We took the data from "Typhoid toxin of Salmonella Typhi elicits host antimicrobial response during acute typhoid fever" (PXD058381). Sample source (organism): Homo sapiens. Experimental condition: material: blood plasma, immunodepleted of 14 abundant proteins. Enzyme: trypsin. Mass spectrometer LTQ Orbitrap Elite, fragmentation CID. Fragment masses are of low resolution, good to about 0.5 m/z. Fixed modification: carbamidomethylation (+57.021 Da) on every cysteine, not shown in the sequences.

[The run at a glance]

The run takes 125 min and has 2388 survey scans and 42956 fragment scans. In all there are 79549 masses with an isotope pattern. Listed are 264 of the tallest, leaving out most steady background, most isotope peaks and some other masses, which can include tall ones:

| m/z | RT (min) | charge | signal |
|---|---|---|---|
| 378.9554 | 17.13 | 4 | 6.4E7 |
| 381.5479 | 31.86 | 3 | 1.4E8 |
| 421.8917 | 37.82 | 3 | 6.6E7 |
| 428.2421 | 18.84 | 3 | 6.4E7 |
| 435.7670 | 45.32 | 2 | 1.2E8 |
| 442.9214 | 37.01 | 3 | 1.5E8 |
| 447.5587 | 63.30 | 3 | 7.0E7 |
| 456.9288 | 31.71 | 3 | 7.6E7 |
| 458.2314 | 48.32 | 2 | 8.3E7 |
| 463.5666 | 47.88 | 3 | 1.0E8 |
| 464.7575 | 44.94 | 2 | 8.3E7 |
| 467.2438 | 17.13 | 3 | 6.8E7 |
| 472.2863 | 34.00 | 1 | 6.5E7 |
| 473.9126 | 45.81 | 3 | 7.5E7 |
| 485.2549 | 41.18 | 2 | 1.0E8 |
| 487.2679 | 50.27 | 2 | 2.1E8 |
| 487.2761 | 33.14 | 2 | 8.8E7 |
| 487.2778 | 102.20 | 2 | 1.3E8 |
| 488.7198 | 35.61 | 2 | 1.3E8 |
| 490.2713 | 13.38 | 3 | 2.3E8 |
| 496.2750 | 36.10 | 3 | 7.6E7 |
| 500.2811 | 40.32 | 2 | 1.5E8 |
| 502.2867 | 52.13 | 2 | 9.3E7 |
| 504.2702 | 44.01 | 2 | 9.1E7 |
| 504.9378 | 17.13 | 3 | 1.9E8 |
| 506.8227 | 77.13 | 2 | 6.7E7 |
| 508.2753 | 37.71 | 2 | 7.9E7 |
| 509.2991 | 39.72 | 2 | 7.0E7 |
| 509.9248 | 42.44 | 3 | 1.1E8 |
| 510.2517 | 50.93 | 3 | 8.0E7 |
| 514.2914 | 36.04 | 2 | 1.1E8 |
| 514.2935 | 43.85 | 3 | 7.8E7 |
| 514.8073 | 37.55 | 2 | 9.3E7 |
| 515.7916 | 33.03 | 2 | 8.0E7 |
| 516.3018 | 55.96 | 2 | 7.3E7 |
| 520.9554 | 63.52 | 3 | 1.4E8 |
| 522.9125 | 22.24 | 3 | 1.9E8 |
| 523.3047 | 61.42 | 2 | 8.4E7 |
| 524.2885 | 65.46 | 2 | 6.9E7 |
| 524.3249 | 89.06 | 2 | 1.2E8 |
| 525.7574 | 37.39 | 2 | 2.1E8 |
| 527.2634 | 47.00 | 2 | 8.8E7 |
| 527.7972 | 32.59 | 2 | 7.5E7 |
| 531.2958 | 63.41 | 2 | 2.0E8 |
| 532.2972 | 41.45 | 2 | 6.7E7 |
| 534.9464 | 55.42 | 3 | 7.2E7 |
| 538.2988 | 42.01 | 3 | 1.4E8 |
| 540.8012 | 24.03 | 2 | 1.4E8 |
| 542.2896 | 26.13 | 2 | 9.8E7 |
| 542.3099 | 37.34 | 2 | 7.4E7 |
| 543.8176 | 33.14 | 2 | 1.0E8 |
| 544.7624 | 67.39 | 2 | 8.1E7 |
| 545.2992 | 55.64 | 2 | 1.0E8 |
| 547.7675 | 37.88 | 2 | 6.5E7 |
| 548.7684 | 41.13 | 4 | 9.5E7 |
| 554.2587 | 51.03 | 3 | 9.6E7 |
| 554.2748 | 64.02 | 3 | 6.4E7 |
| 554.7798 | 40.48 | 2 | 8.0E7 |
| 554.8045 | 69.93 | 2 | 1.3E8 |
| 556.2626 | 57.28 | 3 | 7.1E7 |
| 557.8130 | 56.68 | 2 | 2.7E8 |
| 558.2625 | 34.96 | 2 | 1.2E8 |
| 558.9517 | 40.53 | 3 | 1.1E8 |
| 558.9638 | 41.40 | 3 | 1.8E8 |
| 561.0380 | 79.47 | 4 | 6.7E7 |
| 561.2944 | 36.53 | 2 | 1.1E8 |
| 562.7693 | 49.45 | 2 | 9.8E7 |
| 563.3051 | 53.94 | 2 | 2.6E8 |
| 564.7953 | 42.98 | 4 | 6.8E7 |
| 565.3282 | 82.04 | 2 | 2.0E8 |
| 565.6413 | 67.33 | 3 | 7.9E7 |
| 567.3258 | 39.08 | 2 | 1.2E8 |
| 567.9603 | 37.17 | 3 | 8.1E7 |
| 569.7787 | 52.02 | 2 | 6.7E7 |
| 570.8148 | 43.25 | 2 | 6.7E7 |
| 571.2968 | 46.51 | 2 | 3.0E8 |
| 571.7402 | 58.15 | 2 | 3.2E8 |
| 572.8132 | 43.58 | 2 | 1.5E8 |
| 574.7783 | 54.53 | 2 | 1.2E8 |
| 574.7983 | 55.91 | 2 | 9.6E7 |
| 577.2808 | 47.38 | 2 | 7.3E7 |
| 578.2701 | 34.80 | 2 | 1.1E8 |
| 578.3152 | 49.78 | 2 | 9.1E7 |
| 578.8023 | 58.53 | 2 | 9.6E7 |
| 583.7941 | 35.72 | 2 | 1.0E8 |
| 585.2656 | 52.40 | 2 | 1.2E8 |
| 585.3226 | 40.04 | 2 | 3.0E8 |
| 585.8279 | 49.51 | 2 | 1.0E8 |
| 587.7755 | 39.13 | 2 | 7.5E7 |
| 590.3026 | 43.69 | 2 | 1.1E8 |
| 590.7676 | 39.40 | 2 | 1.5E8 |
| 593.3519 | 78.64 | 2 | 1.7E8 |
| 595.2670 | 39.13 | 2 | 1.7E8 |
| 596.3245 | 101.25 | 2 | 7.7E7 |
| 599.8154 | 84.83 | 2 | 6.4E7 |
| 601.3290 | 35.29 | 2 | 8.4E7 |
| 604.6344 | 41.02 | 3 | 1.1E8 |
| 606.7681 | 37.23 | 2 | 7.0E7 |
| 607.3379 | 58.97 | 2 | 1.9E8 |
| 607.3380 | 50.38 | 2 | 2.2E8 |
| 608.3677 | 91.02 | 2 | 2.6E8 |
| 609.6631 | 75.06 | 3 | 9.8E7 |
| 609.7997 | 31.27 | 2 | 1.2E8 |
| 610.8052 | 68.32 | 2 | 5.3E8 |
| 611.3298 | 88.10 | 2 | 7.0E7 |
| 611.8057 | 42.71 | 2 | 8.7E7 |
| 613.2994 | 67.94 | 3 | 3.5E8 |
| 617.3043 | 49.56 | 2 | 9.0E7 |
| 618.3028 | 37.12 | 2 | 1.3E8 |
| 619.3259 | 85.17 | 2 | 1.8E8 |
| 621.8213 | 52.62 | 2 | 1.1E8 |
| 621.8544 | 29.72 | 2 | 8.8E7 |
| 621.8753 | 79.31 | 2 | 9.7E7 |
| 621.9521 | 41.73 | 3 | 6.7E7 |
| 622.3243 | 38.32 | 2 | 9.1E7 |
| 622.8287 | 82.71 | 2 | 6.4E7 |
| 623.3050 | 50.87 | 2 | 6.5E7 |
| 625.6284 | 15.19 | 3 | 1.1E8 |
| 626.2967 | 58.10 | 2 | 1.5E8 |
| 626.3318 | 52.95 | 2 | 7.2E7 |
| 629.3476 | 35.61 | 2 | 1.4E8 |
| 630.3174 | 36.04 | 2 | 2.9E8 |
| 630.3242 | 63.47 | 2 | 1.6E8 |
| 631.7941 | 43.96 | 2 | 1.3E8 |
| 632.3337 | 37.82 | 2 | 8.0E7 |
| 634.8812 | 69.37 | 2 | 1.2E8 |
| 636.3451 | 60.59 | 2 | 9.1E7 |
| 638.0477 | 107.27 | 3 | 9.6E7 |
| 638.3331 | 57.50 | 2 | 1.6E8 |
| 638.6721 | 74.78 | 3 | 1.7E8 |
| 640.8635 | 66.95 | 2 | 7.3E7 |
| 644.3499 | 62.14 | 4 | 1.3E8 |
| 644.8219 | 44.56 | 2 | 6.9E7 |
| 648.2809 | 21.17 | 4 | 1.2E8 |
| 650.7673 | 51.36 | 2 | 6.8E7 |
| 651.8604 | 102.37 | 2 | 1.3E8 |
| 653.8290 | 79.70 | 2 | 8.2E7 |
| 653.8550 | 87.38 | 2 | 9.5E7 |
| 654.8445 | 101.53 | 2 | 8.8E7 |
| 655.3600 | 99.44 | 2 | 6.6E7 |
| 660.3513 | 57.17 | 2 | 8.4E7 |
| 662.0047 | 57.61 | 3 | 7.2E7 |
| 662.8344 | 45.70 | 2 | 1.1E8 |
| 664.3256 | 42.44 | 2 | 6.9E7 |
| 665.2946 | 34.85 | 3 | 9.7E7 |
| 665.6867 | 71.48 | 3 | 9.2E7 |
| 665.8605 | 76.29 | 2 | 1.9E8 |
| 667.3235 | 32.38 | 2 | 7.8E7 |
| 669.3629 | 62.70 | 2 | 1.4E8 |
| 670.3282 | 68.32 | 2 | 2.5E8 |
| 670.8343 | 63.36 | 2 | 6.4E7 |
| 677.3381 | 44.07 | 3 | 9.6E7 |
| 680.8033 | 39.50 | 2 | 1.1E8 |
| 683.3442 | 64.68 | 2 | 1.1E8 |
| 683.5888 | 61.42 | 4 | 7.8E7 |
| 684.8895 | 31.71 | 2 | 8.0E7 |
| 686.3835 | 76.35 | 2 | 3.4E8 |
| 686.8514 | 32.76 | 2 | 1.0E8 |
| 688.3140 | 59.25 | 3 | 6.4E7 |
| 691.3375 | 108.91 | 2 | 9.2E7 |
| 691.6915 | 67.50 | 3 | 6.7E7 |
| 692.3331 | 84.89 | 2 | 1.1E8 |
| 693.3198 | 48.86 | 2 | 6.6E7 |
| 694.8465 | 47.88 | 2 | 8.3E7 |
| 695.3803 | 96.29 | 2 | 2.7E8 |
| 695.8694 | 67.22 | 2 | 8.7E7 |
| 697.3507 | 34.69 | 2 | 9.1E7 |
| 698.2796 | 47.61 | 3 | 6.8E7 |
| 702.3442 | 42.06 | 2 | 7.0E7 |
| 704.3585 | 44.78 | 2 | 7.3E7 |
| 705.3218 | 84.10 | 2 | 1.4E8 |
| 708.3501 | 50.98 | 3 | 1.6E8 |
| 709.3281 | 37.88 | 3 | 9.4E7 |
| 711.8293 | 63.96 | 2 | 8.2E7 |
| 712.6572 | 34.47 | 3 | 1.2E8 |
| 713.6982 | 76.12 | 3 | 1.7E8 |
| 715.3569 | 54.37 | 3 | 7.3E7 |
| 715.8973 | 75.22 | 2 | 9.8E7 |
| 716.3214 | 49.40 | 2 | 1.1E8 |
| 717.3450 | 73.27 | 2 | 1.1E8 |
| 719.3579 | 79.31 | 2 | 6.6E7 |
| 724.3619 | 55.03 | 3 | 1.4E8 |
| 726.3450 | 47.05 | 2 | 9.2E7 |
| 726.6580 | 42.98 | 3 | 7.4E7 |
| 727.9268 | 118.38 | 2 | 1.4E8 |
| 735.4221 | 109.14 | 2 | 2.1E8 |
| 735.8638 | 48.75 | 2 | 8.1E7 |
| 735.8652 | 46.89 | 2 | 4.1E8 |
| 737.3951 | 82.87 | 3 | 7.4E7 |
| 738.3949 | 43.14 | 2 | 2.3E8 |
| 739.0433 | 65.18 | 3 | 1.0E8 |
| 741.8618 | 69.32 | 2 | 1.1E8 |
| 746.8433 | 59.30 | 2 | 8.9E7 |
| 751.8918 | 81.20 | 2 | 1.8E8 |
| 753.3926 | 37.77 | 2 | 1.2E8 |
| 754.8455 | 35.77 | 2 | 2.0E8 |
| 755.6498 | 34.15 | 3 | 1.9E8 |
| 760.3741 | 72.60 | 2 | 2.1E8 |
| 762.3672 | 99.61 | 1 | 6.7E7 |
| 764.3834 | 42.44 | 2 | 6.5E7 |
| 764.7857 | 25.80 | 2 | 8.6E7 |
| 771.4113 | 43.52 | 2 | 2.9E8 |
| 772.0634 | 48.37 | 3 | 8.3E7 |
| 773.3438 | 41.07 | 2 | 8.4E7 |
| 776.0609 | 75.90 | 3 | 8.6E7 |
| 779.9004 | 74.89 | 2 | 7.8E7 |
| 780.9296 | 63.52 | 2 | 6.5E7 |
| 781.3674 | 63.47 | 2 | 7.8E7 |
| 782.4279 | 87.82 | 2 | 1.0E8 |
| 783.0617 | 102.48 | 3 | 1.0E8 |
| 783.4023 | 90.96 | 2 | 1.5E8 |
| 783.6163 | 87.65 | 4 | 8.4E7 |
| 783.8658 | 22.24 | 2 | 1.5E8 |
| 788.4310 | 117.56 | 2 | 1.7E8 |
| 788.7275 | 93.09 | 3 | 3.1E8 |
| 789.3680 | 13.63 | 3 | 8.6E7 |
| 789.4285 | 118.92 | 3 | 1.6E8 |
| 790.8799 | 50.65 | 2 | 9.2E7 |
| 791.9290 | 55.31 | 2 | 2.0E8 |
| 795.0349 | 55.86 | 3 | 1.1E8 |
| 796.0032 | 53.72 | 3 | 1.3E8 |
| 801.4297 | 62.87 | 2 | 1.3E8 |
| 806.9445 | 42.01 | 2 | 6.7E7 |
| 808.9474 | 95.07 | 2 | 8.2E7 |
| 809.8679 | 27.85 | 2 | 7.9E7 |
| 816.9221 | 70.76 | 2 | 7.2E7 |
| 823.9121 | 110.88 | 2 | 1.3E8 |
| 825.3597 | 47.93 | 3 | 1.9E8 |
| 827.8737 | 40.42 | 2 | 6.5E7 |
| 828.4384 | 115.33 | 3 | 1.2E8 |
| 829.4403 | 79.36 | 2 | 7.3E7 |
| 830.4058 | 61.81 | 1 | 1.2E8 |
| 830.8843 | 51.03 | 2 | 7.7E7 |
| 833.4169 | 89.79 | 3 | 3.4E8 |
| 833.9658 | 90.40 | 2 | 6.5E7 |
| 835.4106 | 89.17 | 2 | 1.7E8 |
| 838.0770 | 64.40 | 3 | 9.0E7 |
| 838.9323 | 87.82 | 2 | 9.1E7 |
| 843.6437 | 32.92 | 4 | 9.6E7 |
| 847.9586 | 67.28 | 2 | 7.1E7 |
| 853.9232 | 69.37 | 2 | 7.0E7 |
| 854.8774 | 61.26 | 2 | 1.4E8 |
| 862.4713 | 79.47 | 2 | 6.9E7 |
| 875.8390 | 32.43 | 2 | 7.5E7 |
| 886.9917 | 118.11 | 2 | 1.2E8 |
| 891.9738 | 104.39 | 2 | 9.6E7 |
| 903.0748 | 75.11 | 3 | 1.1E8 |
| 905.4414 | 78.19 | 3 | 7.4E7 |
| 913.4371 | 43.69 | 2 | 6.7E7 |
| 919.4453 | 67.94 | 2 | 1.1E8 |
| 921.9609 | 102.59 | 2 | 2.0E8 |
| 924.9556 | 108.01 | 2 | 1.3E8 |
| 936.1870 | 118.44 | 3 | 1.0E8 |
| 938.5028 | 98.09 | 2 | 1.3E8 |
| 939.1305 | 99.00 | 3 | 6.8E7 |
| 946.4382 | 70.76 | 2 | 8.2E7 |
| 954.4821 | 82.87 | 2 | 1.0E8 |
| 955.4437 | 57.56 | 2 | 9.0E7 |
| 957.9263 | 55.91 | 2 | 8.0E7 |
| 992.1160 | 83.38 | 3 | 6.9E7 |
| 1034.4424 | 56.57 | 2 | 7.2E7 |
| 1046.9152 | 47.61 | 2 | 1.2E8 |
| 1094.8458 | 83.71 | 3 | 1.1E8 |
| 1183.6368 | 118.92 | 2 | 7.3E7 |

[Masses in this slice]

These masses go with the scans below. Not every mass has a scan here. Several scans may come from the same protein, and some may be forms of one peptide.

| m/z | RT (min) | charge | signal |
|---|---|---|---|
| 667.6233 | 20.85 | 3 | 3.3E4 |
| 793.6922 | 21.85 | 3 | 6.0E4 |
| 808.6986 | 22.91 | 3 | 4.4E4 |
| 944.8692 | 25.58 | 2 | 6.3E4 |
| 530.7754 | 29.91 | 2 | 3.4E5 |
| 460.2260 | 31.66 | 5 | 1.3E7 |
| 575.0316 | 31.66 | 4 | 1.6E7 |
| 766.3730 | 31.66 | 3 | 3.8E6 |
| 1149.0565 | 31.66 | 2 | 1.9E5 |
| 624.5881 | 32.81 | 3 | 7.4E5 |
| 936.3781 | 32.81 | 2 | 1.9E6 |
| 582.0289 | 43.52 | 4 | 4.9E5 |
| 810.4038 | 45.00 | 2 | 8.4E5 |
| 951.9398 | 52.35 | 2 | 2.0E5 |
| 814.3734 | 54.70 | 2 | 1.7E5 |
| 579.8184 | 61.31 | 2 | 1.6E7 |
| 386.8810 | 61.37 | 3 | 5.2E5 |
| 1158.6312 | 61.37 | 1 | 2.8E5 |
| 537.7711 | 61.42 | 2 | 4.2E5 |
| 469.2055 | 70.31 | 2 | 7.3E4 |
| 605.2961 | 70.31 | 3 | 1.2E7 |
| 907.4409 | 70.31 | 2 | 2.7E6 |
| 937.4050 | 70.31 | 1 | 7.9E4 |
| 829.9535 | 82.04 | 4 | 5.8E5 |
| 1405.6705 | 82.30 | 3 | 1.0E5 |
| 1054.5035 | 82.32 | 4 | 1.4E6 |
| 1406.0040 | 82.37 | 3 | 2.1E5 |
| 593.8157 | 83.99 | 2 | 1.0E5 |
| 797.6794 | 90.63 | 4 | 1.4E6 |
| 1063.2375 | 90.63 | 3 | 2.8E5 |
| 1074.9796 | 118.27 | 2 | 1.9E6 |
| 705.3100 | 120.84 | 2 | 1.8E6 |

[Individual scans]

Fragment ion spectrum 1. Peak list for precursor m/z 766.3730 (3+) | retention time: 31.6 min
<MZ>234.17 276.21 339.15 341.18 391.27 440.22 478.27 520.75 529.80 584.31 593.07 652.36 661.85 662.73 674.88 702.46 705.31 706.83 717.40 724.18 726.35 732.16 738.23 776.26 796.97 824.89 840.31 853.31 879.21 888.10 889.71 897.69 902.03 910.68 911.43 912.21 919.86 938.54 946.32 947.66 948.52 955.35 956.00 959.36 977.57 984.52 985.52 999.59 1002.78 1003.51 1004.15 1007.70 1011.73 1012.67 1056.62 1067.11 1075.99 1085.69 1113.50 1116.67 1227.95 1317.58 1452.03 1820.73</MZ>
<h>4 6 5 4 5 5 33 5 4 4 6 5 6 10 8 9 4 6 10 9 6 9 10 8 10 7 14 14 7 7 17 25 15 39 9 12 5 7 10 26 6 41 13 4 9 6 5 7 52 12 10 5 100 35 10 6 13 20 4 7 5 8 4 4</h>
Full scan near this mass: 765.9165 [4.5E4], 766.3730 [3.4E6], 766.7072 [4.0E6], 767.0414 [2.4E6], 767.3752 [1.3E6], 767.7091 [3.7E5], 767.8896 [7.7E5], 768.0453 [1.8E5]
Proposed peptide: FKLDDDLEHQGGHVLDHGHK
Estimated confidence: confident
Protein: Kininogen-1 (KNG1, P01042)
Ion assignments: b2 at 276.21, y3 at 341.18, y4 at 478.27, y12-H2O 2+ at 652.36, y18 3+ at 674.88, y13 2+ at 726.35, b13-H2O 2+ or b13-NH3 2+ at 738.23, y15 2+ at 840.31, b15 2+ at 853.31, y16 2+ at 897.69, b16 2+ at 910.68, y17-H2O 2+ or y17-NH3 2+ at 946.32, y17 2+ at 955.35, b8-NH3 at 959.36, y9 at 999.59, b18 2+ at 1007.70, y18 2+ at 1011.73, y10 at 1056.62, b19 2+ or y19 2+ at 1075.99, b9 at 1113.50

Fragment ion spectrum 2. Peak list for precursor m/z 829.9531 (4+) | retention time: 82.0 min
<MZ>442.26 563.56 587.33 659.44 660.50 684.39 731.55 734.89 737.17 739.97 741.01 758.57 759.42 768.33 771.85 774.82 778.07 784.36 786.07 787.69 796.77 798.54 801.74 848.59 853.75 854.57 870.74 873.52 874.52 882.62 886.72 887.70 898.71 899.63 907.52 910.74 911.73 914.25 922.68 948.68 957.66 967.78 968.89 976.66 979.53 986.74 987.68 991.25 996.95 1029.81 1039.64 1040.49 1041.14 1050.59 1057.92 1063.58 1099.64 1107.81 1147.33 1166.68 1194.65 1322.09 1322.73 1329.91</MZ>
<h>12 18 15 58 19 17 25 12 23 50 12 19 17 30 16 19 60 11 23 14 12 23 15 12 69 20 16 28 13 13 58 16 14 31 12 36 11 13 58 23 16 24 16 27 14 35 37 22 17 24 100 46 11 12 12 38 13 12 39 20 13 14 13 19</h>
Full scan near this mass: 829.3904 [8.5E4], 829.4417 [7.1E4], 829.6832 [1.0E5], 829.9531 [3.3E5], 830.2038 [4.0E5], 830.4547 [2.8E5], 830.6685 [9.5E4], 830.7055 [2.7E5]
Proposed peptide: KTDELPQLVTLPHPNLHGPEILDVPSTVQK selected as M+1
Estimated confidence: likely
Runners-up: KTDELPQLVTLPHPN[Deamidated]LHGPEILDVPSTVQK (unlikely)
Protein: Fibronectin (FN1, P02751)
Ion assignments for the leading candidate: b10 2+ at 563.56, b5 at 587.33, y6 at 659.44, y6 isotope at 660.50, b6 at 684.39, b13 2+ at 737.17, b20 3+ at 739.97, y7 at 758.57, b23 3+ at 853.75, y8 at 873.52, y8 isotope at 874.52, b24 3+ at 886.72, b8-H2O at 907.52, y25 3+ at 910.74, y17 2+ at 922.68, b17 2+ at 967.78, y9 at 986.74, y18 2+ at 991.25, y28 3+ at 1029.81, y19 2+ at 1039.64, y29 3+ at 1063.58, y10 at 1099.64

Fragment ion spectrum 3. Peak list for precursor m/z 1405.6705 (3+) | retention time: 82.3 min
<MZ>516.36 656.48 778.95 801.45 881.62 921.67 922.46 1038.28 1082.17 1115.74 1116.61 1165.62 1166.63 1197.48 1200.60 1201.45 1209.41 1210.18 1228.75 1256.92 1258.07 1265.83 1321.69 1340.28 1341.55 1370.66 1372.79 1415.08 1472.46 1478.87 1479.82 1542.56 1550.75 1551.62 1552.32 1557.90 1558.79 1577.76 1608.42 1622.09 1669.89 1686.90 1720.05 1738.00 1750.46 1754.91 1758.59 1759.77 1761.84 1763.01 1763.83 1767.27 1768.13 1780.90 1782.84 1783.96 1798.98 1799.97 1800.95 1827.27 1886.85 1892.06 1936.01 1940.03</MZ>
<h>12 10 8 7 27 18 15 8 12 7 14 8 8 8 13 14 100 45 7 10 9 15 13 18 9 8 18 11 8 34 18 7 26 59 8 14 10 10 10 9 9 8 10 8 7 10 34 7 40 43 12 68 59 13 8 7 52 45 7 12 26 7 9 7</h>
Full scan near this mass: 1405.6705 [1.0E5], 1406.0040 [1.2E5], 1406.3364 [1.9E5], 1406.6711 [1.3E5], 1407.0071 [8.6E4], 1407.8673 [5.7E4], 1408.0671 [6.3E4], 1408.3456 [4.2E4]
Proposed peptide: TPFVTHPGYDTGNGIQLPGTSGQQPSVGQQMIFEEHGFR
Estimated confidence: probable
Protein: Fibronectin (FN1, P02751)
Ion assignments: y4 at 516.36, y15 2+ at 881.62, y7 at 921.67, y18 2+ at 1038.28, b10 at 1115.74, y9 at 1165.62, y9 isotope at 1166.63, y22 2+ at 1209.41, y23-H2O 2+ at 1256.92, y23 2+ at 1265.83, b13-NH3 at 1370.66, y26 2+ at 1415.08, y12 at 1478.87, y12 isotope at 1479.82, y29 2+ at 1550.75, b15 at 1557.90, b15 isotope at 1558.79, y13 at 1577.76, y30 2+ at 1608.42, y15 at 1761.84, y15 isotope at 1763.01, y33 2+ at 1767.27, b17 at 1798.98, b17 isotope at 1799.97

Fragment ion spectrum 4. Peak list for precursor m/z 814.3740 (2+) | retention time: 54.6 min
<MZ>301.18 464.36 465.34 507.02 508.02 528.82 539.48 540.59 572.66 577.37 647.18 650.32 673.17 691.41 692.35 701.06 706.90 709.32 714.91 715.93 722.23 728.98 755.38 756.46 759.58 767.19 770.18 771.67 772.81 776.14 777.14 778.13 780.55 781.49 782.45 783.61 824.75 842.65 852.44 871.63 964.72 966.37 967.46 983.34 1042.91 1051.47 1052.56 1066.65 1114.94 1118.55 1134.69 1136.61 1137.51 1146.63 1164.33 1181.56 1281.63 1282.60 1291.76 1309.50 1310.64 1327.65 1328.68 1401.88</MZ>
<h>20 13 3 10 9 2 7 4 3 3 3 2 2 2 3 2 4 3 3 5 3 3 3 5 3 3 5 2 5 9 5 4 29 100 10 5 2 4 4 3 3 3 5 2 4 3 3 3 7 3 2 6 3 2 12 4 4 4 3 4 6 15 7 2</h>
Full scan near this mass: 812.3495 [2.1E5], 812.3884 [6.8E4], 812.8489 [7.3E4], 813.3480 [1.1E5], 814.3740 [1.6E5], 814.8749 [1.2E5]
Proposed peptide: [Formyl]-IASFSQNCDIYPGK
Estimated confidence: likely
Runners-up: IAS[Formyl]FSQNCDIYPGK (unlikely)
Protein: Kininogen-1 (KNG1, P01042)
Ion assignments for the leading candidate: y3 at 301.18, y4 at 464.36, y4 isotope at 465.34, y5 at 577.37, y6 at 692.35, b7 at 776.14, b7 isotope at 777.14, y7 at 852.44, y8 at 966.37, b9 at 1051.47, b10-H2O at 1146.63, b10 at 1164.33, y10 at 1181.56, b11-H2O at 1309.50, b11 at 1327.65

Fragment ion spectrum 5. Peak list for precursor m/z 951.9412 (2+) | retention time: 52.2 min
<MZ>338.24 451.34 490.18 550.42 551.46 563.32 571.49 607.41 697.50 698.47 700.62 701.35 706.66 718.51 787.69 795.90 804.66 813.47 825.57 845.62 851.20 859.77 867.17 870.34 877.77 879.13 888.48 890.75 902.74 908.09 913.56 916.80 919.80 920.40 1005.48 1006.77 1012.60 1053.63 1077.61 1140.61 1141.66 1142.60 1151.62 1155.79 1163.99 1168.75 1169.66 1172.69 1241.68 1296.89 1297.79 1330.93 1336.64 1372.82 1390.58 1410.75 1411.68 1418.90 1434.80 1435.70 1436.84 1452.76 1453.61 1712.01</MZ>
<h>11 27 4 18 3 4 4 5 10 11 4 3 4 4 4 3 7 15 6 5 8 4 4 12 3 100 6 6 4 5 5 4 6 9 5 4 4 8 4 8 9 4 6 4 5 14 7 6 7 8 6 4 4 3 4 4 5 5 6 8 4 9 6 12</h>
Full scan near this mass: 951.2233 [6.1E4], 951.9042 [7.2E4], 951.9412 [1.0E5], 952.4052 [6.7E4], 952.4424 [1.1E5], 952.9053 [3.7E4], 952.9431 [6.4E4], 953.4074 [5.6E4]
Proposed peptide: YNSQNQS[Formyl]NNQFVLYR
Estimated confidence: probable
Protein: Kininogen-1 (KNG1, P01042)
Ion assignments: y2 at 338.24, y3 at 451.34, y4 at 550.42, y4 isotope at 551.46, b5 at 607.41, y5 at 697.50, b6-NH3 at 718.51, y13 2+ at 813.47, y6 at 825.57, y14 2+ at 870.34, y8 at 1053.63, y9-NH3 at 1151.62, y9 at 1168.75, y9 isotope at 1169.66, y10 at 1296.89, y10 isotope at 1297.79, b11-NH3 at 1336.64, y11 at 1410.75, b12-H2O at 1434.80, b12-NH3 at 1435.70, b12-NH3 isotope at 1436.84, b12 at 1452.76, b12 isotope at 1453.61

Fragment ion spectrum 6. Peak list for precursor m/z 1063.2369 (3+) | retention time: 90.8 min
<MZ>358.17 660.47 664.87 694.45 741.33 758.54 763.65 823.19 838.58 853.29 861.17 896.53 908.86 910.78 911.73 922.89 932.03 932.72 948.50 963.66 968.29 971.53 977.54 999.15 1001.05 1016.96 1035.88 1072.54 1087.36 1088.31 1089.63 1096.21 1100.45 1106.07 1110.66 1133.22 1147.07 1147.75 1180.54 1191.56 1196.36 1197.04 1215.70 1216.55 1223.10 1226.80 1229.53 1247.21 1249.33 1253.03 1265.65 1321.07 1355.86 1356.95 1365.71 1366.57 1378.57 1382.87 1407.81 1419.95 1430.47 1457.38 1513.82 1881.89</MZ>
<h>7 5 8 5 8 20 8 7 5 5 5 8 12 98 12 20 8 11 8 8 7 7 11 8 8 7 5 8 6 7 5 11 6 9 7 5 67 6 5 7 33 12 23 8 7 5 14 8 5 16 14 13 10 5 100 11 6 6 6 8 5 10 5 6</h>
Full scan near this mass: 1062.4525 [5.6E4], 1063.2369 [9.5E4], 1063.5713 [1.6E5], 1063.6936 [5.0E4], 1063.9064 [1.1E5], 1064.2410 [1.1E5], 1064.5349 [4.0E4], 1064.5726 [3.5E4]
Proposed peptide: TDELPQLVTLPHPNLHGPEILDVPSTVQK
Estimated confidence: confident
Protein: Fibronectin (FN1, P02751)
Ion assignments: y7-NH3 at 741.33, y7 at 758.54, b8 at 896.53, y25 3+ at 910.78, y17 2+ or b17-H2O 2+ at 922.89, b17 2+ at 932.03, y26 3+ at 948.50, b18-H2O 2+ at 971.53, y20 2+ at 1096.21, b10 at 1110.66, y21 2+ at 1147.07, y22 2+ at 1196.36, b22 2+ at 1215.70, y23 2+ at 1253.03, b23 2+ at 1265.65, y25 2+ at 1365.71, y13 at 1382.87, b26 2+ at 1407.81, b27 2+ at 1457.38

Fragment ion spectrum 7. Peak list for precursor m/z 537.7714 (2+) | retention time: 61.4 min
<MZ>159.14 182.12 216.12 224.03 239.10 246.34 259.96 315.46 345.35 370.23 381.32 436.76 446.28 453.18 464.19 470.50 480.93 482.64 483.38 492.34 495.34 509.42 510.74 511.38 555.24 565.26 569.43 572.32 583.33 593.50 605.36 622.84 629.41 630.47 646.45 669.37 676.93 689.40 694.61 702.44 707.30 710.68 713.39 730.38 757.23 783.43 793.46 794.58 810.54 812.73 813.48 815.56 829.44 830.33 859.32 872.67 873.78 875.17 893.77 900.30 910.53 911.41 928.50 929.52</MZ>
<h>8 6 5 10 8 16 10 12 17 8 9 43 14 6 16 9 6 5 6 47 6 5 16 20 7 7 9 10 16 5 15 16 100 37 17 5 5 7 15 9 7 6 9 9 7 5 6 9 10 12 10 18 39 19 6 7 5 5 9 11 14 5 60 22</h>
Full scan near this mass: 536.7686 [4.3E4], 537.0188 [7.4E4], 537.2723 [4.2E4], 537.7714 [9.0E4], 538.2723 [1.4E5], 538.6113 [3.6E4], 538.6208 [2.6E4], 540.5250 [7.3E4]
Proposed peptide: [Formyl]-SSGWHFVVK
Estimated confidence: likely
Protein: Complement component C7 (C7, P10643), if the peptide is right
Ion assignments: imm. W at 159.14, y2 at 246.34, y5 2+ at 315.46, y3 at 345.35, y7 2+ at 436.76, b4 at 446.28, y4 at 492.34, b5-H2O at 565.26, b5 at 583.33, y5 at 629.41, y5 isotope at 630.47, a6 at 702.44, b6 at 730.38, y6 at 815.56, b7 at 829.44, b7 isotope at 830.33, y7 at 872.67, y7 isotope at 873.78, b8-H2O at 910.53, b8-H2O isotope at 911.41, b8 at 928.50, b8 isotope at 929.52

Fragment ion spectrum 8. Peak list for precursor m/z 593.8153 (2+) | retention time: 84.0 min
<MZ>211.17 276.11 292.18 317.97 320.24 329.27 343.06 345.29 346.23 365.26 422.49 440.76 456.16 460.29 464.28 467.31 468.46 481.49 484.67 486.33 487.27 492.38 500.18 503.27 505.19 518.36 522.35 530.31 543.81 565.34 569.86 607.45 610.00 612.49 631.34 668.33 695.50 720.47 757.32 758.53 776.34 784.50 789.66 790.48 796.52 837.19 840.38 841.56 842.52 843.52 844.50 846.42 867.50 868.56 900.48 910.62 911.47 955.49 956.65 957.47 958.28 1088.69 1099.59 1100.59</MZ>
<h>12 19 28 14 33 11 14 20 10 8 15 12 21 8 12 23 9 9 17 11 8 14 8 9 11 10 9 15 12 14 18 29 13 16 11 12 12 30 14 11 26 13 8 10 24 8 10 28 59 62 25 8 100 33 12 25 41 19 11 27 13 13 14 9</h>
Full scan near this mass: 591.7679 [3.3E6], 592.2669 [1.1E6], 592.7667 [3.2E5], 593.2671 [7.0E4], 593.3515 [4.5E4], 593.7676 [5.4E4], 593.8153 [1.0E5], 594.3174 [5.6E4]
Proposed peptide: K[Formyl]YFIDFVAR
Estimated confidence: likely
Runners-up: [Formyl]-KYFIDFVAR (unlikely)
Protein: Kininogen-1 (KNG1, P01042), if the peptide is right
Ion assignments for the leading candidate: a2 at 292.18, b2 at 320.24, y3 at 345.29, b3 at 467.31, b3 isotope at 468.46, y4 at 492.38, y5 at 607.45, b5 at 695.50, y6 at 720.47, b6 at 842.52, y7 at 867.50, y7 isotope at 868.56

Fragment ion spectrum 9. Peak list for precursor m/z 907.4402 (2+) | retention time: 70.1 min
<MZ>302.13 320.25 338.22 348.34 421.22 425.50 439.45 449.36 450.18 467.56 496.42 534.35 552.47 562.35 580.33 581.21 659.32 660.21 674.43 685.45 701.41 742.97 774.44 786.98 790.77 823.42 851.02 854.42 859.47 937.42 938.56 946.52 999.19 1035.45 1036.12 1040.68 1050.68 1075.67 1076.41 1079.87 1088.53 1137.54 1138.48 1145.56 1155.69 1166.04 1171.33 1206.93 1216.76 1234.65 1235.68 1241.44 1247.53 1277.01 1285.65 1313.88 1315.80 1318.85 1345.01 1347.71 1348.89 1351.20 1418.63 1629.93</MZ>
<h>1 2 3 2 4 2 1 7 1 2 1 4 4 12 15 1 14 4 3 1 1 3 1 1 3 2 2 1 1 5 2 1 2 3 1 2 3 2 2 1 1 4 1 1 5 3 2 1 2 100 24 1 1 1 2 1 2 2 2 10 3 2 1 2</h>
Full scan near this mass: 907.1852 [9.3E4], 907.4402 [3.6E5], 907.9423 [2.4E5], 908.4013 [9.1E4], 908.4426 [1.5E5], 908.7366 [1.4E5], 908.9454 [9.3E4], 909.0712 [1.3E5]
Proposed peptide: ELSHLPSLYDYSAYR
Estimated confidence: confident
Protein: Complement component C7 (C7, P10643)
Ion assignments: y2-H2O at 320.25, y2 at 338.22, b4-H2O at 449.36, b4-H2O isotope at 450.18, a5 at 552.47, b5-H2O at 562.35, b5 at 580.33, b5 isotope at 581.21, y5 at 659.32, y5 isotope at 660.21, y11 2+ at 674.43, y12 2+ at 742.97, y7 at 937.42, y7 isotope at 938.56, b9 at 1040.68, y8 at 1050.68, b10 at 1155.69, y10 at 1234.65, y10 isotope at 1235.68, b11 at 1318.85, y11 at 1347.71, y11 isotope at 1348.89

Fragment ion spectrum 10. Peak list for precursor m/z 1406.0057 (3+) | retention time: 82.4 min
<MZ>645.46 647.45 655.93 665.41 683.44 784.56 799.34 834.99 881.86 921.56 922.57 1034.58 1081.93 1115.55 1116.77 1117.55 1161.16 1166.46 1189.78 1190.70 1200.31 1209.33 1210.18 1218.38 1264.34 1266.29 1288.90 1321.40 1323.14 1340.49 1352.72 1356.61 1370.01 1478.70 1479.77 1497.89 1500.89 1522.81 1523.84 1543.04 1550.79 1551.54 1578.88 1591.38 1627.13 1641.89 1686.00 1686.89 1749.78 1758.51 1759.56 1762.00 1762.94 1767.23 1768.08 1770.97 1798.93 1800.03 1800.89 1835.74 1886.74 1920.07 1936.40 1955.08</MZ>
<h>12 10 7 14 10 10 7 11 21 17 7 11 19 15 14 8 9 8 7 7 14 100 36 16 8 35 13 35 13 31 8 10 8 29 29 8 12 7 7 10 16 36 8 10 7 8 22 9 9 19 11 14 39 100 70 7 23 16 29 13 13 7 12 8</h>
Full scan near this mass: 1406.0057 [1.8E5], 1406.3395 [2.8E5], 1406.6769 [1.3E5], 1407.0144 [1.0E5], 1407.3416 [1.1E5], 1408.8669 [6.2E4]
Proposed peptide: TPFVTHPGYDTGNGIQLPGTSGQQPSVGQ[Deamidated]QMIFEEHGFR
Estimated confidence: possible
Runners-up: TPFVTHPGYDTGNGIQLPGTSGQQPSVGQQ[Deamidated]MIFEEHGFR (unlikely)
Protein: Fibronectin (FN1, P02751), if the peptide is right
Ion assignments for the leading candidate: y5 at 645.46, y10 2+ at 647.45, b6-H2O at 665.41, b6 at 683.44, y7 at 921.56, y7 isotope at 922.57, y8 at 1034.58, y19 2+ at 1081.93, b10 at 1115.55, y21 2+ at 1161.16, y22 2+ at 1209.33, y23 2+ at 1266.29, y24-H2O 2+ at 1321.40, y12 at 1479.77, y28 2+ at 1500.89, y29 2+ at 1551.54, y13 at 1578.88, b16 at 1686.00, b16 isotope at 1686.89, y33-H2O 2+ at 1758.51, y15 at 1762.94, y33 2+ at 1767.23, a17 at 1770.97, b17 at 1798.93, b17 isotope at 1800.03, y35 2+ at 1886.74, y36 2+ at 1936.40

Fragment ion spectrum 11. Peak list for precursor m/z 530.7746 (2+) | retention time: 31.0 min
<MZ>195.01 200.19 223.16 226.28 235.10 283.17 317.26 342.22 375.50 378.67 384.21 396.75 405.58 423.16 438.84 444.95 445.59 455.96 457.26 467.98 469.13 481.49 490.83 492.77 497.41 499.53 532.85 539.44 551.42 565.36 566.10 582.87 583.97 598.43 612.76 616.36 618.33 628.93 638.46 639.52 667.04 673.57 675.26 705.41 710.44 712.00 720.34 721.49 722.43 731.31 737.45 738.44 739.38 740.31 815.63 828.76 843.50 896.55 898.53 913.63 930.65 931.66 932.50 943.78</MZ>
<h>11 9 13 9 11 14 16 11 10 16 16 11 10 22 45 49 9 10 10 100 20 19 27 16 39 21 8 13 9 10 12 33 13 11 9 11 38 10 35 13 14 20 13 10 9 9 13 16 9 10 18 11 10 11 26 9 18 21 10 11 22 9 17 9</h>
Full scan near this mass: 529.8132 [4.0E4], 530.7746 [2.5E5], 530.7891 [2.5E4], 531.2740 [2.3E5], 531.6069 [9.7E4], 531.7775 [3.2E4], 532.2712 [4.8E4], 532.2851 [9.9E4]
Proposed peptide: [Formyl]-HGTVSSFVAK
Estimated confidence: likely
Runners-up: HGT[Formyl]VSSFVAK (unlikely)
Protein: Isoform C of Fibulin-1 (FBLN1, P23142-4), if the peptide is right
Ion assignments for the leading candidate: a2 at 195.01, y2-H2O at 200.19, b2 at 223.16, y3 at 317.26, b4 at 423.16, y5 at 551.42, y6 at 638.46, y6 isotope at 639.52, y7 at 737.45, b8 at 843.50, b9-H2O at 896.55

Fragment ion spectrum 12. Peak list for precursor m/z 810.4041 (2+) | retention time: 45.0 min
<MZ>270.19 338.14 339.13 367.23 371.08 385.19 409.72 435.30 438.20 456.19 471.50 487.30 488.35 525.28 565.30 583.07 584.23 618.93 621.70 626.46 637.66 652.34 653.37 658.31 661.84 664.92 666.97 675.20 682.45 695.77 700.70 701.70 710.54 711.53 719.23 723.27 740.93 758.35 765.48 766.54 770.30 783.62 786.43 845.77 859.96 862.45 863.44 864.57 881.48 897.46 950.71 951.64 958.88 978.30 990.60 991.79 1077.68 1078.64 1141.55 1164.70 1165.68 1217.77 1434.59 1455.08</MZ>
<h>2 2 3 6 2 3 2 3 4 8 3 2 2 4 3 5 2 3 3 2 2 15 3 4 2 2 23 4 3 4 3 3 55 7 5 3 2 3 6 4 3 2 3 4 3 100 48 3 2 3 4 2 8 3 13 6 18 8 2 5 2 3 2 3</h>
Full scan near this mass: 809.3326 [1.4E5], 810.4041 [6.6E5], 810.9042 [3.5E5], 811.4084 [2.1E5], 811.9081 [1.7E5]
Proposed peptide: [Formyl]-GDSPASSKPISINYR
Estimated confidence: probable
Protein: Fibronectin (FN1, P02751)
Ion assignments: b3-H2O at 270.19, y2 at 338.14, b4-H2O at 367.23, b4 at 385.19, y3-NH3 at 435.30, b5-H2O at 438.20, b5 at 456.19, b6-H2O at 525.28, y4 at 565.30, y5 at 652.34, y5 isotope at 653.37, y12 2+ at 666.97, y13 2+ at 710.54, b8 at 758.35, y6 at 765.48, y7 at 862.45, y7 isotope at 863.44, y8 at 990.60, y8 isotope at 991.79, y9 at 1077.68, y9 isotope at 1078.64, y10 at 1164.70, y10 isotope at 1165.68, y11-H2O at 1217.77

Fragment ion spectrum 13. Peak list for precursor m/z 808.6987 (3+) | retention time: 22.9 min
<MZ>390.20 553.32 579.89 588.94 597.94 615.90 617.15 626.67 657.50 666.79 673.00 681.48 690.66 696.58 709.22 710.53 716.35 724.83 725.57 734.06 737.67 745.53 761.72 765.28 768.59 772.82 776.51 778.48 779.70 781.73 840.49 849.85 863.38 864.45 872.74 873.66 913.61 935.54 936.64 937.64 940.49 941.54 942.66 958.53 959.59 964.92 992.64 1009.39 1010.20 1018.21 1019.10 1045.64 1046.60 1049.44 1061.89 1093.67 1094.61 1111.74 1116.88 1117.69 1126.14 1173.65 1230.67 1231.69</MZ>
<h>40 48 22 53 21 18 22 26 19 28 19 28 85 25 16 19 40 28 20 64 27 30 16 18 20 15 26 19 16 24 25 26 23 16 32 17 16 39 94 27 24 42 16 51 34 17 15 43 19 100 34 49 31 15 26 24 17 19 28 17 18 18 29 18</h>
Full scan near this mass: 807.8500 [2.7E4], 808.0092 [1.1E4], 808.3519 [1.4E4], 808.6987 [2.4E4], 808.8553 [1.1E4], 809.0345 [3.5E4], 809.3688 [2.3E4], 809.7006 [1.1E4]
Proposed peptide: [Formyl]-RPGGEPSPEGTTGQSYNQYSQR
Estimated confidence: possible
Runners-up: RPGGEPS[Formyl]PEGTTGQSYNQYSQR (unlikely)
Protein: Fibronectin (FN1, P02751)
Ion assignments for the leading candidate: y3 at 390.20, y4 at 553.32, b12-H2O 2+ at 588.94, b12 2+ at 597.94, y10 2+ at 615.90, b13 2+ at 626.67, y5 at 681.48, b14 2+ at 690.66, b15 2+ at 734.06, y13 2+ at 745.53, y6-NH3 or a8 at 778.48, b17 2+ at 872.74, b9 at 935.54, b18 2+ at 936.64, y7-H2O at 940.49, y7-NH3 or y17-H2O 2+ at 941.54, y7 at 958.53, y7 isotope at 959.59, b10 at 992.64, b19 2+ at 1018.21, y8 at 1045.64, y8 isotope at 1046.60, b20 2+ at 1061.89, b11 at 1093.67, b11 isotope at 1094.61, y9 at 1173.65, y10 at 1230.67, y10 isotope at 1231.69

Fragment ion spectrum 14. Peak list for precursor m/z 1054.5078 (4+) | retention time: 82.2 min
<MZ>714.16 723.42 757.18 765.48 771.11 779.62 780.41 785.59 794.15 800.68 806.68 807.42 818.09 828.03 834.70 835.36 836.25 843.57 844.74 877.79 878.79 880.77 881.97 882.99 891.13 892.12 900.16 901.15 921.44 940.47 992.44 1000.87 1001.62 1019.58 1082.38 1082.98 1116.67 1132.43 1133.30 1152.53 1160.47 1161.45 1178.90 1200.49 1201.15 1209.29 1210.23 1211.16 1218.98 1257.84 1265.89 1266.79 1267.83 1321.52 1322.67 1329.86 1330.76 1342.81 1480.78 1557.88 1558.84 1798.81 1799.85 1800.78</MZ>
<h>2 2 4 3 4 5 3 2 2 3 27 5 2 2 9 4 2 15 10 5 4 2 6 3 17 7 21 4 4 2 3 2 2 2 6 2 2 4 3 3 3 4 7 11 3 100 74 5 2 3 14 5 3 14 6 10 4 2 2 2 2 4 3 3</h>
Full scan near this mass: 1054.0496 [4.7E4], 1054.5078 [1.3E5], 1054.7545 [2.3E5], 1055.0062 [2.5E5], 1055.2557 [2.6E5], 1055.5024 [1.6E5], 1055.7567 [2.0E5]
Same neutral mass as scan 3, in a different charge state and at about the same time. Recurring here: scan 3's b15, b17, y7, y22 2+ and y23 2+.
Proposed peptide: TPFVTHPGYDTGNGIQLPGTSGQQPSVGQQMIFEEHGFR
Estimated confidence: possible
Protein: Fibronectin (FN1, P02751), if the peptide is right
Ion assignments: y22 3+ at 806.68, b16 2+ at 843.57, b17-H2O 2+ at 891.13, b17 2+ at 900.16, y7 at 921.44, y21 2+ at 1160.47, y22-H2O 2+ or y22-NH3 2+ at 1200.49, y22 2+ at 1209.29, y23 2+ at 1265.89, y24-NH3 2+ at 1321.52, y24 2+ at 1329.86, b15 at 1557.88, b15 isotope at 1558.84, b17 at 1798.81, b17 isotope at 1799.85

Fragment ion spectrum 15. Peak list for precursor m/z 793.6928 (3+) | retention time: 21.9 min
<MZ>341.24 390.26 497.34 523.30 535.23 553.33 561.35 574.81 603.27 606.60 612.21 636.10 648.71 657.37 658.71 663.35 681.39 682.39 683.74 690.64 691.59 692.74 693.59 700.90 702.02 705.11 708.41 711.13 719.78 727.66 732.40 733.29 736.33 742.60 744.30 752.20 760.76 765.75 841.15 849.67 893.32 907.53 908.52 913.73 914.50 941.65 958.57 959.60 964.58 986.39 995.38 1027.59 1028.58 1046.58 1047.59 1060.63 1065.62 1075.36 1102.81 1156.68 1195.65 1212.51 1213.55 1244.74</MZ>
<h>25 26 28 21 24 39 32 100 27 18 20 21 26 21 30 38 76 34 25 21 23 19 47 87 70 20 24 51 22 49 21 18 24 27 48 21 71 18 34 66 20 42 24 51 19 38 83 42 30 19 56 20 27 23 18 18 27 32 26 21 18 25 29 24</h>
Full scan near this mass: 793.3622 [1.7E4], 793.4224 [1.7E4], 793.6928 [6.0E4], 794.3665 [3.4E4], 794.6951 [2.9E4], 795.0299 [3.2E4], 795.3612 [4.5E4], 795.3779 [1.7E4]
Proposed peptide: RPGGEPSPEGTTGQSYN[Ammonia-loss]QYSQR
Estimated confidence: unlikely
Runners-up: RPGGEPSPEGTTGQ[Ammonia-loss]SYNQYSQR (unlikely)
Protein: Fibronectin (FN1, P02751), if the peptide is right
Ion assignments for the leading candidate: b7 2+ or y5 2+ at 341.24, y3 at 390.26, b5 at 497.34, y4 at 553.33, b12-H2O 2+ at 574.81, b13 2+ at 612.21, b7-H2O or y5-H2O at 663.35, y5 or b7 at 681.39, y12 2+ at 708.41, b15 2+ at 719.78, y15 2+ or b17 2+ at 849.67, y16 2+ at 893.32, b9 at 907.53, b9 isotope at 908.52, y7 or y17 2+ at 941.65, b10 at 964.58, b19 2+ at 995.38, y8 at 1028.58, b11 at 1065.62, y9 at 1156.68, y10-H2O or a13 at 1195.65, y10 at 1213.55

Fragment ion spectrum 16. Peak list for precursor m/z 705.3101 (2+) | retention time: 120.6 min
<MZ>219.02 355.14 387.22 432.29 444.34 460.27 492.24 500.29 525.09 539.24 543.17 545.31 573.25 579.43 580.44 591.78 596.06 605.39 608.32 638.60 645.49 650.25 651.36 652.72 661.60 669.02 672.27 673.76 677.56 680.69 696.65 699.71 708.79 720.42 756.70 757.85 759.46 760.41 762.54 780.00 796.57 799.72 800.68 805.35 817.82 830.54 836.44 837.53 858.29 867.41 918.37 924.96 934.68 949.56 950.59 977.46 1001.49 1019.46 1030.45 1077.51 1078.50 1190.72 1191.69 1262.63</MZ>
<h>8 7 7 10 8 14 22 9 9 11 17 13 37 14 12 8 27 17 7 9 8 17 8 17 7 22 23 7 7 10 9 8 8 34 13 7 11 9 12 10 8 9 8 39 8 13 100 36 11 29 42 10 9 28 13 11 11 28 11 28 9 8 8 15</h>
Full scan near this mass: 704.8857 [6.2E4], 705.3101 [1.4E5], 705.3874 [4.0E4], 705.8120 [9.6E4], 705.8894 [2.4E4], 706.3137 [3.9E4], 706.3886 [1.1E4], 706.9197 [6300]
Proposed peptide: ESYYFDLTDGLS
Estimated confidence: confident
Protein: Kininogen-1 (KNG1, P01042)
Ion assignments: y2 at 219.02, y5 at 492.24, b4 at 543.17, y6 at 605.39, b5-H2O at 672.27, y7 at 720.42, b6 at 805.35, y8 at 867.41, b7 at 918.37, b8-H2O at 1001.49, b8 at 1019.46, y9 at 1030.45

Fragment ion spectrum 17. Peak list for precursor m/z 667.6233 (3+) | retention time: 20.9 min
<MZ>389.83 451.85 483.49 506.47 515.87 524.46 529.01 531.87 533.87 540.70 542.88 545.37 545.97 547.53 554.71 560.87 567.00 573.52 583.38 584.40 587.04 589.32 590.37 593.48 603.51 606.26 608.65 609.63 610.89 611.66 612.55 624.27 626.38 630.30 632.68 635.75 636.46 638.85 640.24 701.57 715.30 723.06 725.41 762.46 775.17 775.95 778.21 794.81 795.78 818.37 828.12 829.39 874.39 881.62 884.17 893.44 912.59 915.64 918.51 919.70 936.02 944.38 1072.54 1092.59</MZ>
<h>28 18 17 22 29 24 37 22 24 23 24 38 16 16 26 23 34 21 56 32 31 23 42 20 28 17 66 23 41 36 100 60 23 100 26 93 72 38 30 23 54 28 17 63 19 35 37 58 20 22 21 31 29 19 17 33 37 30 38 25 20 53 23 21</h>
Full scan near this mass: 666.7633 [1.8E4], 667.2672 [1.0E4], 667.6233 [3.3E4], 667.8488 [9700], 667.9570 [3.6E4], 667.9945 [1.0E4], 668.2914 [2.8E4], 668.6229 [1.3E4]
Proposed peptide: IGDQWDKQHDMGHMM[Oxidation]R
Estimated confidence: possible
Runners-up: IGDQWDKQHDMGHM[Oxidation]MR (possible)
Protein: Fibronectin (FN1, P02751)
Ion assignments for the leading candidate: y6 2+ at 389.83, y8 2+ at 515.87, b9-H2O 2+ at 545.97, b14 3+ at 560.87, y4 at 590.37, b10 2+ at 612.55, y15 3+ or y5-NH3 at 630.30, y11 2+ at 701.57, b6 at 715.30, b13 2+ at 775.17, y6 at 778.21, y12 2+ at 794.81, y7 at 893.44, y15 2+ at 944.38

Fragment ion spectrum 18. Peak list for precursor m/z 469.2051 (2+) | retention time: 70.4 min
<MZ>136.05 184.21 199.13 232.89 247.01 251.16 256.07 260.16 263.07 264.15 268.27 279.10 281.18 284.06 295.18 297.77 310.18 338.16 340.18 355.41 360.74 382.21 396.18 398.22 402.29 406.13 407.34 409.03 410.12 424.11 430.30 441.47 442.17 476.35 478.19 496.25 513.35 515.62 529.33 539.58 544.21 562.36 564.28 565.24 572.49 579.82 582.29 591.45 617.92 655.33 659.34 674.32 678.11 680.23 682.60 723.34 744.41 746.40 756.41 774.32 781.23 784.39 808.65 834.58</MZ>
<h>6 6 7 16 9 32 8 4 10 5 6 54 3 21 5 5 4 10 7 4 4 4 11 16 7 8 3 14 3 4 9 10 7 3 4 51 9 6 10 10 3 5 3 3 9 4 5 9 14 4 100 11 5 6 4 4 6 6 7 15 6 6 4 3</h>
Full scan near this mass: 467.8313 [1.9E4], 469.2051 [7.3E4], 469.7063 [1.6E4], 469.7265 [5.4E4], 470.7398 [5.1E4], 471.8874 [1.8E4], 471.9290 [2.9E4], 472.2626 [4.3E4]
Compared with scan 9, the neutral mass is about 876.47 Da lighter. The two peak together, so the shorter may have broken off the longer in the ion source. Shared peaks include that scan's y2 and y5. Moved by the same mass: that scan's b10 to 279.10 (b2 here), b11 to 442.17 (b3 here).
Proposed peptide: YDYSAYR
Estimated confidence: confident
Protein: Complement component C7 (C7, P10643)
Ion assignments: a2 at 251.16, b2 at 279.10, y2 at 338.16, b3-H2O at 424.11, b3 at 442.17, y4-H2O at 478.19, y4 at 496.25, b4 at 529.33, b5-H2O at 582.29, y5 at 659.34, y6-H2O at 756.41, y6 at 774.32

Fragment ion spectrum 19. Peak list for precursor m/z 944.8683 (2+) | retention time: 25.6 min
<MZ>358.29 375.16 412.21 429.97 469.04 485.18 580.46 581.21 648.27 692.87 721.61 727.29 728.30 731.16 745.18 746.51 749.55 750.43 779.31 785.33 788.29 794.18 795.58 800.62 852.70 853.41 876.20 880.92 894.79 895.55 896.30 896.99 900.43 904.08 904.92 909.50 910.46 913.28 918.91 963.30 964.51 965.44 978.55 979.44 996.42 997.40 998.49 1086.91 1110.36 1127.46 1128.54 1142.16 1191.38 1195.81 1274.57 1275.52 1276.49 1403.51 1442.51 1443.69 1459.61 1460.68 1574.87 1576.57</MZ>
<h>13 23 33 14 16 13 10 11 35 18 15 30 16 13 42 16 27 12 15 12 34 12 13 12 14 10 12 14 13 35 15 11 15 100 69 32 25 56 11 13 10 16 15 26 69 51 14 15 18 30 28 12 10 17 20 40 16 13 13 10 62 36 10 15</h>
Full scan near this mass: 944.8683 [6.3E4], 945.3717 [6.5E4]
Proposed peptide: QGENGQ[Deamidated]M[Oxidation]MSCTCLGNGK
Estimated confidence: possible
Runners-up: QGEN[Deamidated]GQM[Oxidation]MSCTCLGNGK (possible)
Protein: Fibronectin (FN1, P02751)
Ion assignments for the leading candidate: y4-NH3 at 358.29, y4 at 375.16, b4-NH3 at 412.21, b5-NH3 at 469.04, y6 at 648.27, b7-NH3 at 745.18, y7 at 749.55, y7 isotope at 750.43, y14 2+ at 788.29, y15 2+ at 852.70, b8-NH3 at 876.20, y16 2+ at 880.92, y8 at 909.50, b9-NH3 at 963.30, y9-NH3 at 979.44, y9 at 996.42, y9 isotope at 997.40, y10 at 1127.46, y11 at 1274.57, y12 at 1403.51, y13-H2O at 1442.51, y13-H2O isotope at 1443.69, y14 at 1574.87

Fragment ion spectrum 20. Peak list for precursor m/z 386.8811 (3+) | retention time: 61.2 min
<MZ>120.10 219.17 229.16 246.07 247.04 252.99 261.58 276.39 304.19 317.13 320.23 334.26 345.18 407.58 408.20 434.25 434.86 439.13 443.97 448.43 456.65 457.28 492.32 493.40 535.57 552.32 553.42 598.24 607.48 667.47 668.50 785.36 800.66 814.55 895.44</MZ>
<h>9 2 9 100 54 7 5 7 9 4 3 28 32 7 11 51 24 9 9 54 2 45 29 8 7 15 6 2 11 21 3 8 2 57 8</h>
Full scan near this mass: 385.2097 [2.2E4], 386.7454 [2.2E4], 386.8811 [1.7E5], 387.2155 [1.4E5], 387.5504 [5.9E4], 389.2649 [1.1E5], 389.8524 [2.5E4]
Proposed peptide: KYFIDFVAR
Estimated confidence: confident
Protein: Kininogen-1 (KNG1, P01042)
Ion assignments: imm. F at 120.10, y2-NH3 at 229.16, y2 at 246.07, y5 2+ at 304.19, b5 2+ at 334.26, y3 at 345.18, b6 2+ at 408.20, y7 2+ at 434.25, b3 at 439.13, b7-H2O 2+ at 448.43, b7 2+ at 457.28, y4 at 492.32, y4 isotope at 493.40, b4 at 552.32, b4 isotope at 553.42, y5 at 607.48, b5 at 667.47, b5 isotope at 668.50, b6 at 814.55, b7-H2O at 895.44

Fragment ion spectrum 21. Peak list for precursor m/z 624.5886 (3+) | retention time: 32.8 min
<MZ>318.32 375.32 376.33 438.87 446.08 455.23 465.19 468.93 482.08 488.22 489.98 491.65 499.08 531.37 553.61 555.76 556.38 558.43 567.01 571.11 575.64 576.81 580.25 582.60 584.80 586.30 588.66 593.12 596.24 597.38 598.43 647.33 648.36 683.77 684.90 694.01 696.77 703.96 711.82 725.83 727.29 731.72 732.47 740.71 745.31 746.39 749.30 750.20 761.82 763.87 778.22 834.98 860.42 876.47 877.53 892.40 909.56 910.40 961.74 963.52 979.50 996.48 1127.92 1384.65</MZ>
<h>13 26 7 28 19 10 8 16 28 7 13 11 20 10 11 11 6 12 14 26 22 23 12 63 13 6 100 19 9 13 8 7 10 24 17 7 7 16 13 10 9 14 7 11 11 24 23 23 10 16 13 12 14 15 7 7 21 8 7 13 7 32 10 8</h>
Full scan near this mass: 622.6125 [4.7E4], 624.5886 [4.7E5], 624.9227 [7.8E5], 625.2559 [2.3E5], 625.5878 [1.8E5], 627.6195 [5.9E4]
Proposed peptide: QGENGQMMSCTCLGNGK
Estimated confidence: confident
Protein: Fibronectin (FN1, P02751)
Ion assignments: y3 at 318.32, y4 at 375.32, y4 isotope at 376.33, b8 2+ at 438.87, y8 2+ at 455.23, y9-H2O 2+ at 489.98, y9 2+ at 499.08, a6 at 586.30, b6-NH3 at 597.38, y6 at 648.36, y12 2+ at 694.01, b7-H2O at 727.29, b7 at 745.31, b13 2+ or y7 at 749.30, b14 2+ at 778.22, b15 2+ or y15-H2O 2+ at 834.98, b8 at 876.47, b8 isotope at 877.53, y8-NH3 at 892.40, y8 at 909.56, y8 isotope at 910.40, b9 at 963.52, y9-NH3 at 979.50, y9 at 996.48, b12 at 1384.65

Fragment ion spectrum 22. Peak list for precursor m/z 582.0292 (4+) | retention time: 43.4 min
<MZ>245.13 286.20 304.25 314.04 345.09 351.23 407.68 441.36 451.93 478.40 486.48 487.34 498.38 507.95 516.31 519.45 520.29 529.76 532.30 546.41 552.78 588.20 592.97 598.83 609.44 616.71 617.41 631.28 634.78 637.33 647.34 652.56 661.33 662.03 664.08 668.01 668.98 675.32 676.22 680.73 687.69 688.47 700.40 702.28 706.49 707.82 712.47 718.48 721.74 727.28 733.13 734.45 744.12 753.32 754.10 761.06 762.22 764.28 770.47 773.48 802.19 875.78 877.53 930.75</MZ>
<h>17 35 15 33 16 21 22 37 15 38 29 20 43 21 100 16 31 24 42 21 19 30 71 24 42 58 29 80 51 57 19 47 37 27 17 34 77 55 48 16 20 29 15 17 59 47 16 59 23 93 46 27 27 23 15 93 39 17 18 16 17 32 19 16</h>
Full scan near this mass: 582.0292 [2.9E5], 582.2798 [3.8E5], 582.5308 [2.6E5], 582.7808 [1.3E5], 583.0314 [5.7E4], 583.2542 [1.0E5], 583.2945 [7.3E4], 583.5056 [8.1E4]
Proposed peptide: [Formyl]-FKLDDDLEHQGGHVLDHGHK
Estimated confidence: likely
Runners-up: FK[Formyl]LDDDLEHQGGHVLDHGHK (unlikely)
Protein: Kininogen-1 (KNG1, P01042), if the peptide is right
Ion assignments for the leading candidate: b2 at 304.25, y12 3+ at 441.36, y4 at 478.40, b4 at 532.30, y11 2+ at 592.97, y16 3+ at 598.83, b5 at 647.34, y12 2+ at 661.33, b11 2+ at 664.08, y6-H2O at 688.47, y6 at 706.49, b19 3+ at 727.28, b13 2+ at 761.06

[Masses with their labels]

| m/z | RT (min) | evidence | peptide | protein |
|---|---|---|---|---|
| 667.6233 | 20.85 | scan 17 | IGDQWDKQHDMGHMM[Oxidation]R (site uncertain) | FN1 |
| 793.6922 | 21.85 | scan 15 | RPGGEPSPEGTTGQSYN[Ammonia-loss]QYSQR (only a guess) | FN1, if the peptide is right |
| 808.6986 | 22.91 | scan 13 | [Formyl]-RPGGEPSPEGTTGQSYNQYSQR (site uncertain) | FN1 |
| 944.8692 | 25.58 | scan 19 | QGENGQ[Deamidated]M[Oxidation]MSCTCLGNGK (site uncertain) | FN1 |
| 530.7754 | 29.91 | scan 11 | [Formyl]-HGTVSSFVAK (uncertain) | FBLN1, if the peptide is right |
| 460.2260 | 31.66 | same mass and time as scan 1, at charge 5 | FKLDDDLEHQGGHVLDHGHK | KNG1 |
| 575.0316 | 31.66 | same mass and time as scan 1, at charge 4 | FKLDDDLEHQGGHVLDHGHK | KNG1 |
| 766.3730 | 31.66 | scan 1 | FKLDDDLEHQGGHVLDHGHK | KNG1 |
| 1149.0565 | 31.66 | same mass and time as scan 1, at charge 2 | FKLDDDLEHQGGHVLDHGHK | KNG1 |
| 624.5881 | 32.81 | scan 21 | QGENGQMMSCTCLGNGK | FN1 |
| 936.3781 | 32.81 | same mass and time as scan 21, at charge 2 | QGENGQMMSCTCLGNGK | FN1 |
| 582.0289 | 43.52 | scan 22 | [Formyl]-FKLDDDLEHQGGHVLDHGHK (uncertain) | KNG1, if the peptide is right |
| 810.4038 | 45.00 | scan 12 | [Formyl]-GDSPASSKPISINYR | FN1 |
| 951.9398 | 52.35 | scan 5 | YNSQNQS[Formyl]NNQFVLYR | KNG1 |
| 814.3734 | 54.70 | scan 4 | [Formyl]-IASFSQNCDIYPGK (site uncertain) | KNG1 |
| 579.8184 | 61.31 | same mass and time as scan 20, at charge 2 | KYFIDFVAR | KNG1 |
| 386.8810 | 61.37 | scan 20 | KYFIDFVAR | KNG1 |
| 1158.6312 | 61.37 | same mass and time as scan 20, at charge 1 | KYFIDFVAR | KNG1 |
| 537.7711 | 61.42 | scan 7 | [Formyl]-SSGWHFVVK (uncertain) | C7, if the peptide is right |
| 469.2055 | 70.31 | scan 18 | YDYSAYR | C7 |
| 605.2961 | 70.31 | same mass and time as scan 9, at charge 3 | ELSHLPSLYDYSAYR | C7 |
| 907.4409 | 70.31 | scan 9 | ELSHLPSLYDYSAYR | C7 |
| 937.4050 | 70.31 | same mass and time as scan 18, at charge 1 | YDYSAYR | C7 |
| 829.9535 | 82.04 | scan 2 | KTDELPQLVTLPHPNLHGPEILDVPSTVQK selected as M+1 (modification uncertain) | FN1 |
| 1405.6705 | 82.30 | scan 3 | TPFVTHPGYDTGNGIQLPGTSGQQPSVGQQMIFEEHGFR | FN1 |
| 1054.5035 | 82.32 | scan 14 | TPFVTHPGYDTGNGIQLPGTSGQQPSVGQQMIFEEHGFR (uncertain) | FN1, if the peptide is right |
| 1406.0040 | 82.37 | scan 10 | TPFVTHPGYDTGNGIQLPGTSGQQPSVGQ[Deamidated]QMIFEEHGFR (only a guess) | FN1, if the peptide is right |
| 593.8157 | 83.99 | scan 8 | K[Formyl]YFIDFVAR (uncertain) | KNG1, if the peptide is right |
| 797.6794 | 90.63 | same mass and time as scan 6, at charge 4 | TDELPQLVTLPHPNLHGPEILDVPSTVQK | FN1 |
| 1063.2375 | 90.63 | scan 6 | TDELPQLVTLPHPNLHGPEILDVPSTVQK | FN1 |
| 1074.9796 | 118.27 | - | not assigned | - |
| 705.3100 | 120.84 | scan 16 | ESYYFDLTDGLS | KNG1 |

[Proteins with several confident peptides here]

- Scans 1, 4, 5, 16 and 20: 5 peptides of Kininogen-1 (KNG1, P01042). These scans cover residues 44-58, 241-254, 316-324, 477-496 and 633-644 of its 644 residues. Scans 8 and 22 may belong here too.
- Scans 2, 3, 6, 12, 13, 17, 19 and 21: 7 peptides of Fibronectin (FN1, P02751). These scans cover residues 480-495, 1616-1630, 2081-2149, 2358-2374 and 2426-2447 of its 2477 residues. Scans 10, 14 and 15 may belong here too.
- Scans 9 and 18: 2 peptides of Complement component C7 (C7, P10643). These scans cover residues 279-293 of its 843 residues. Scan 7 may belong here too.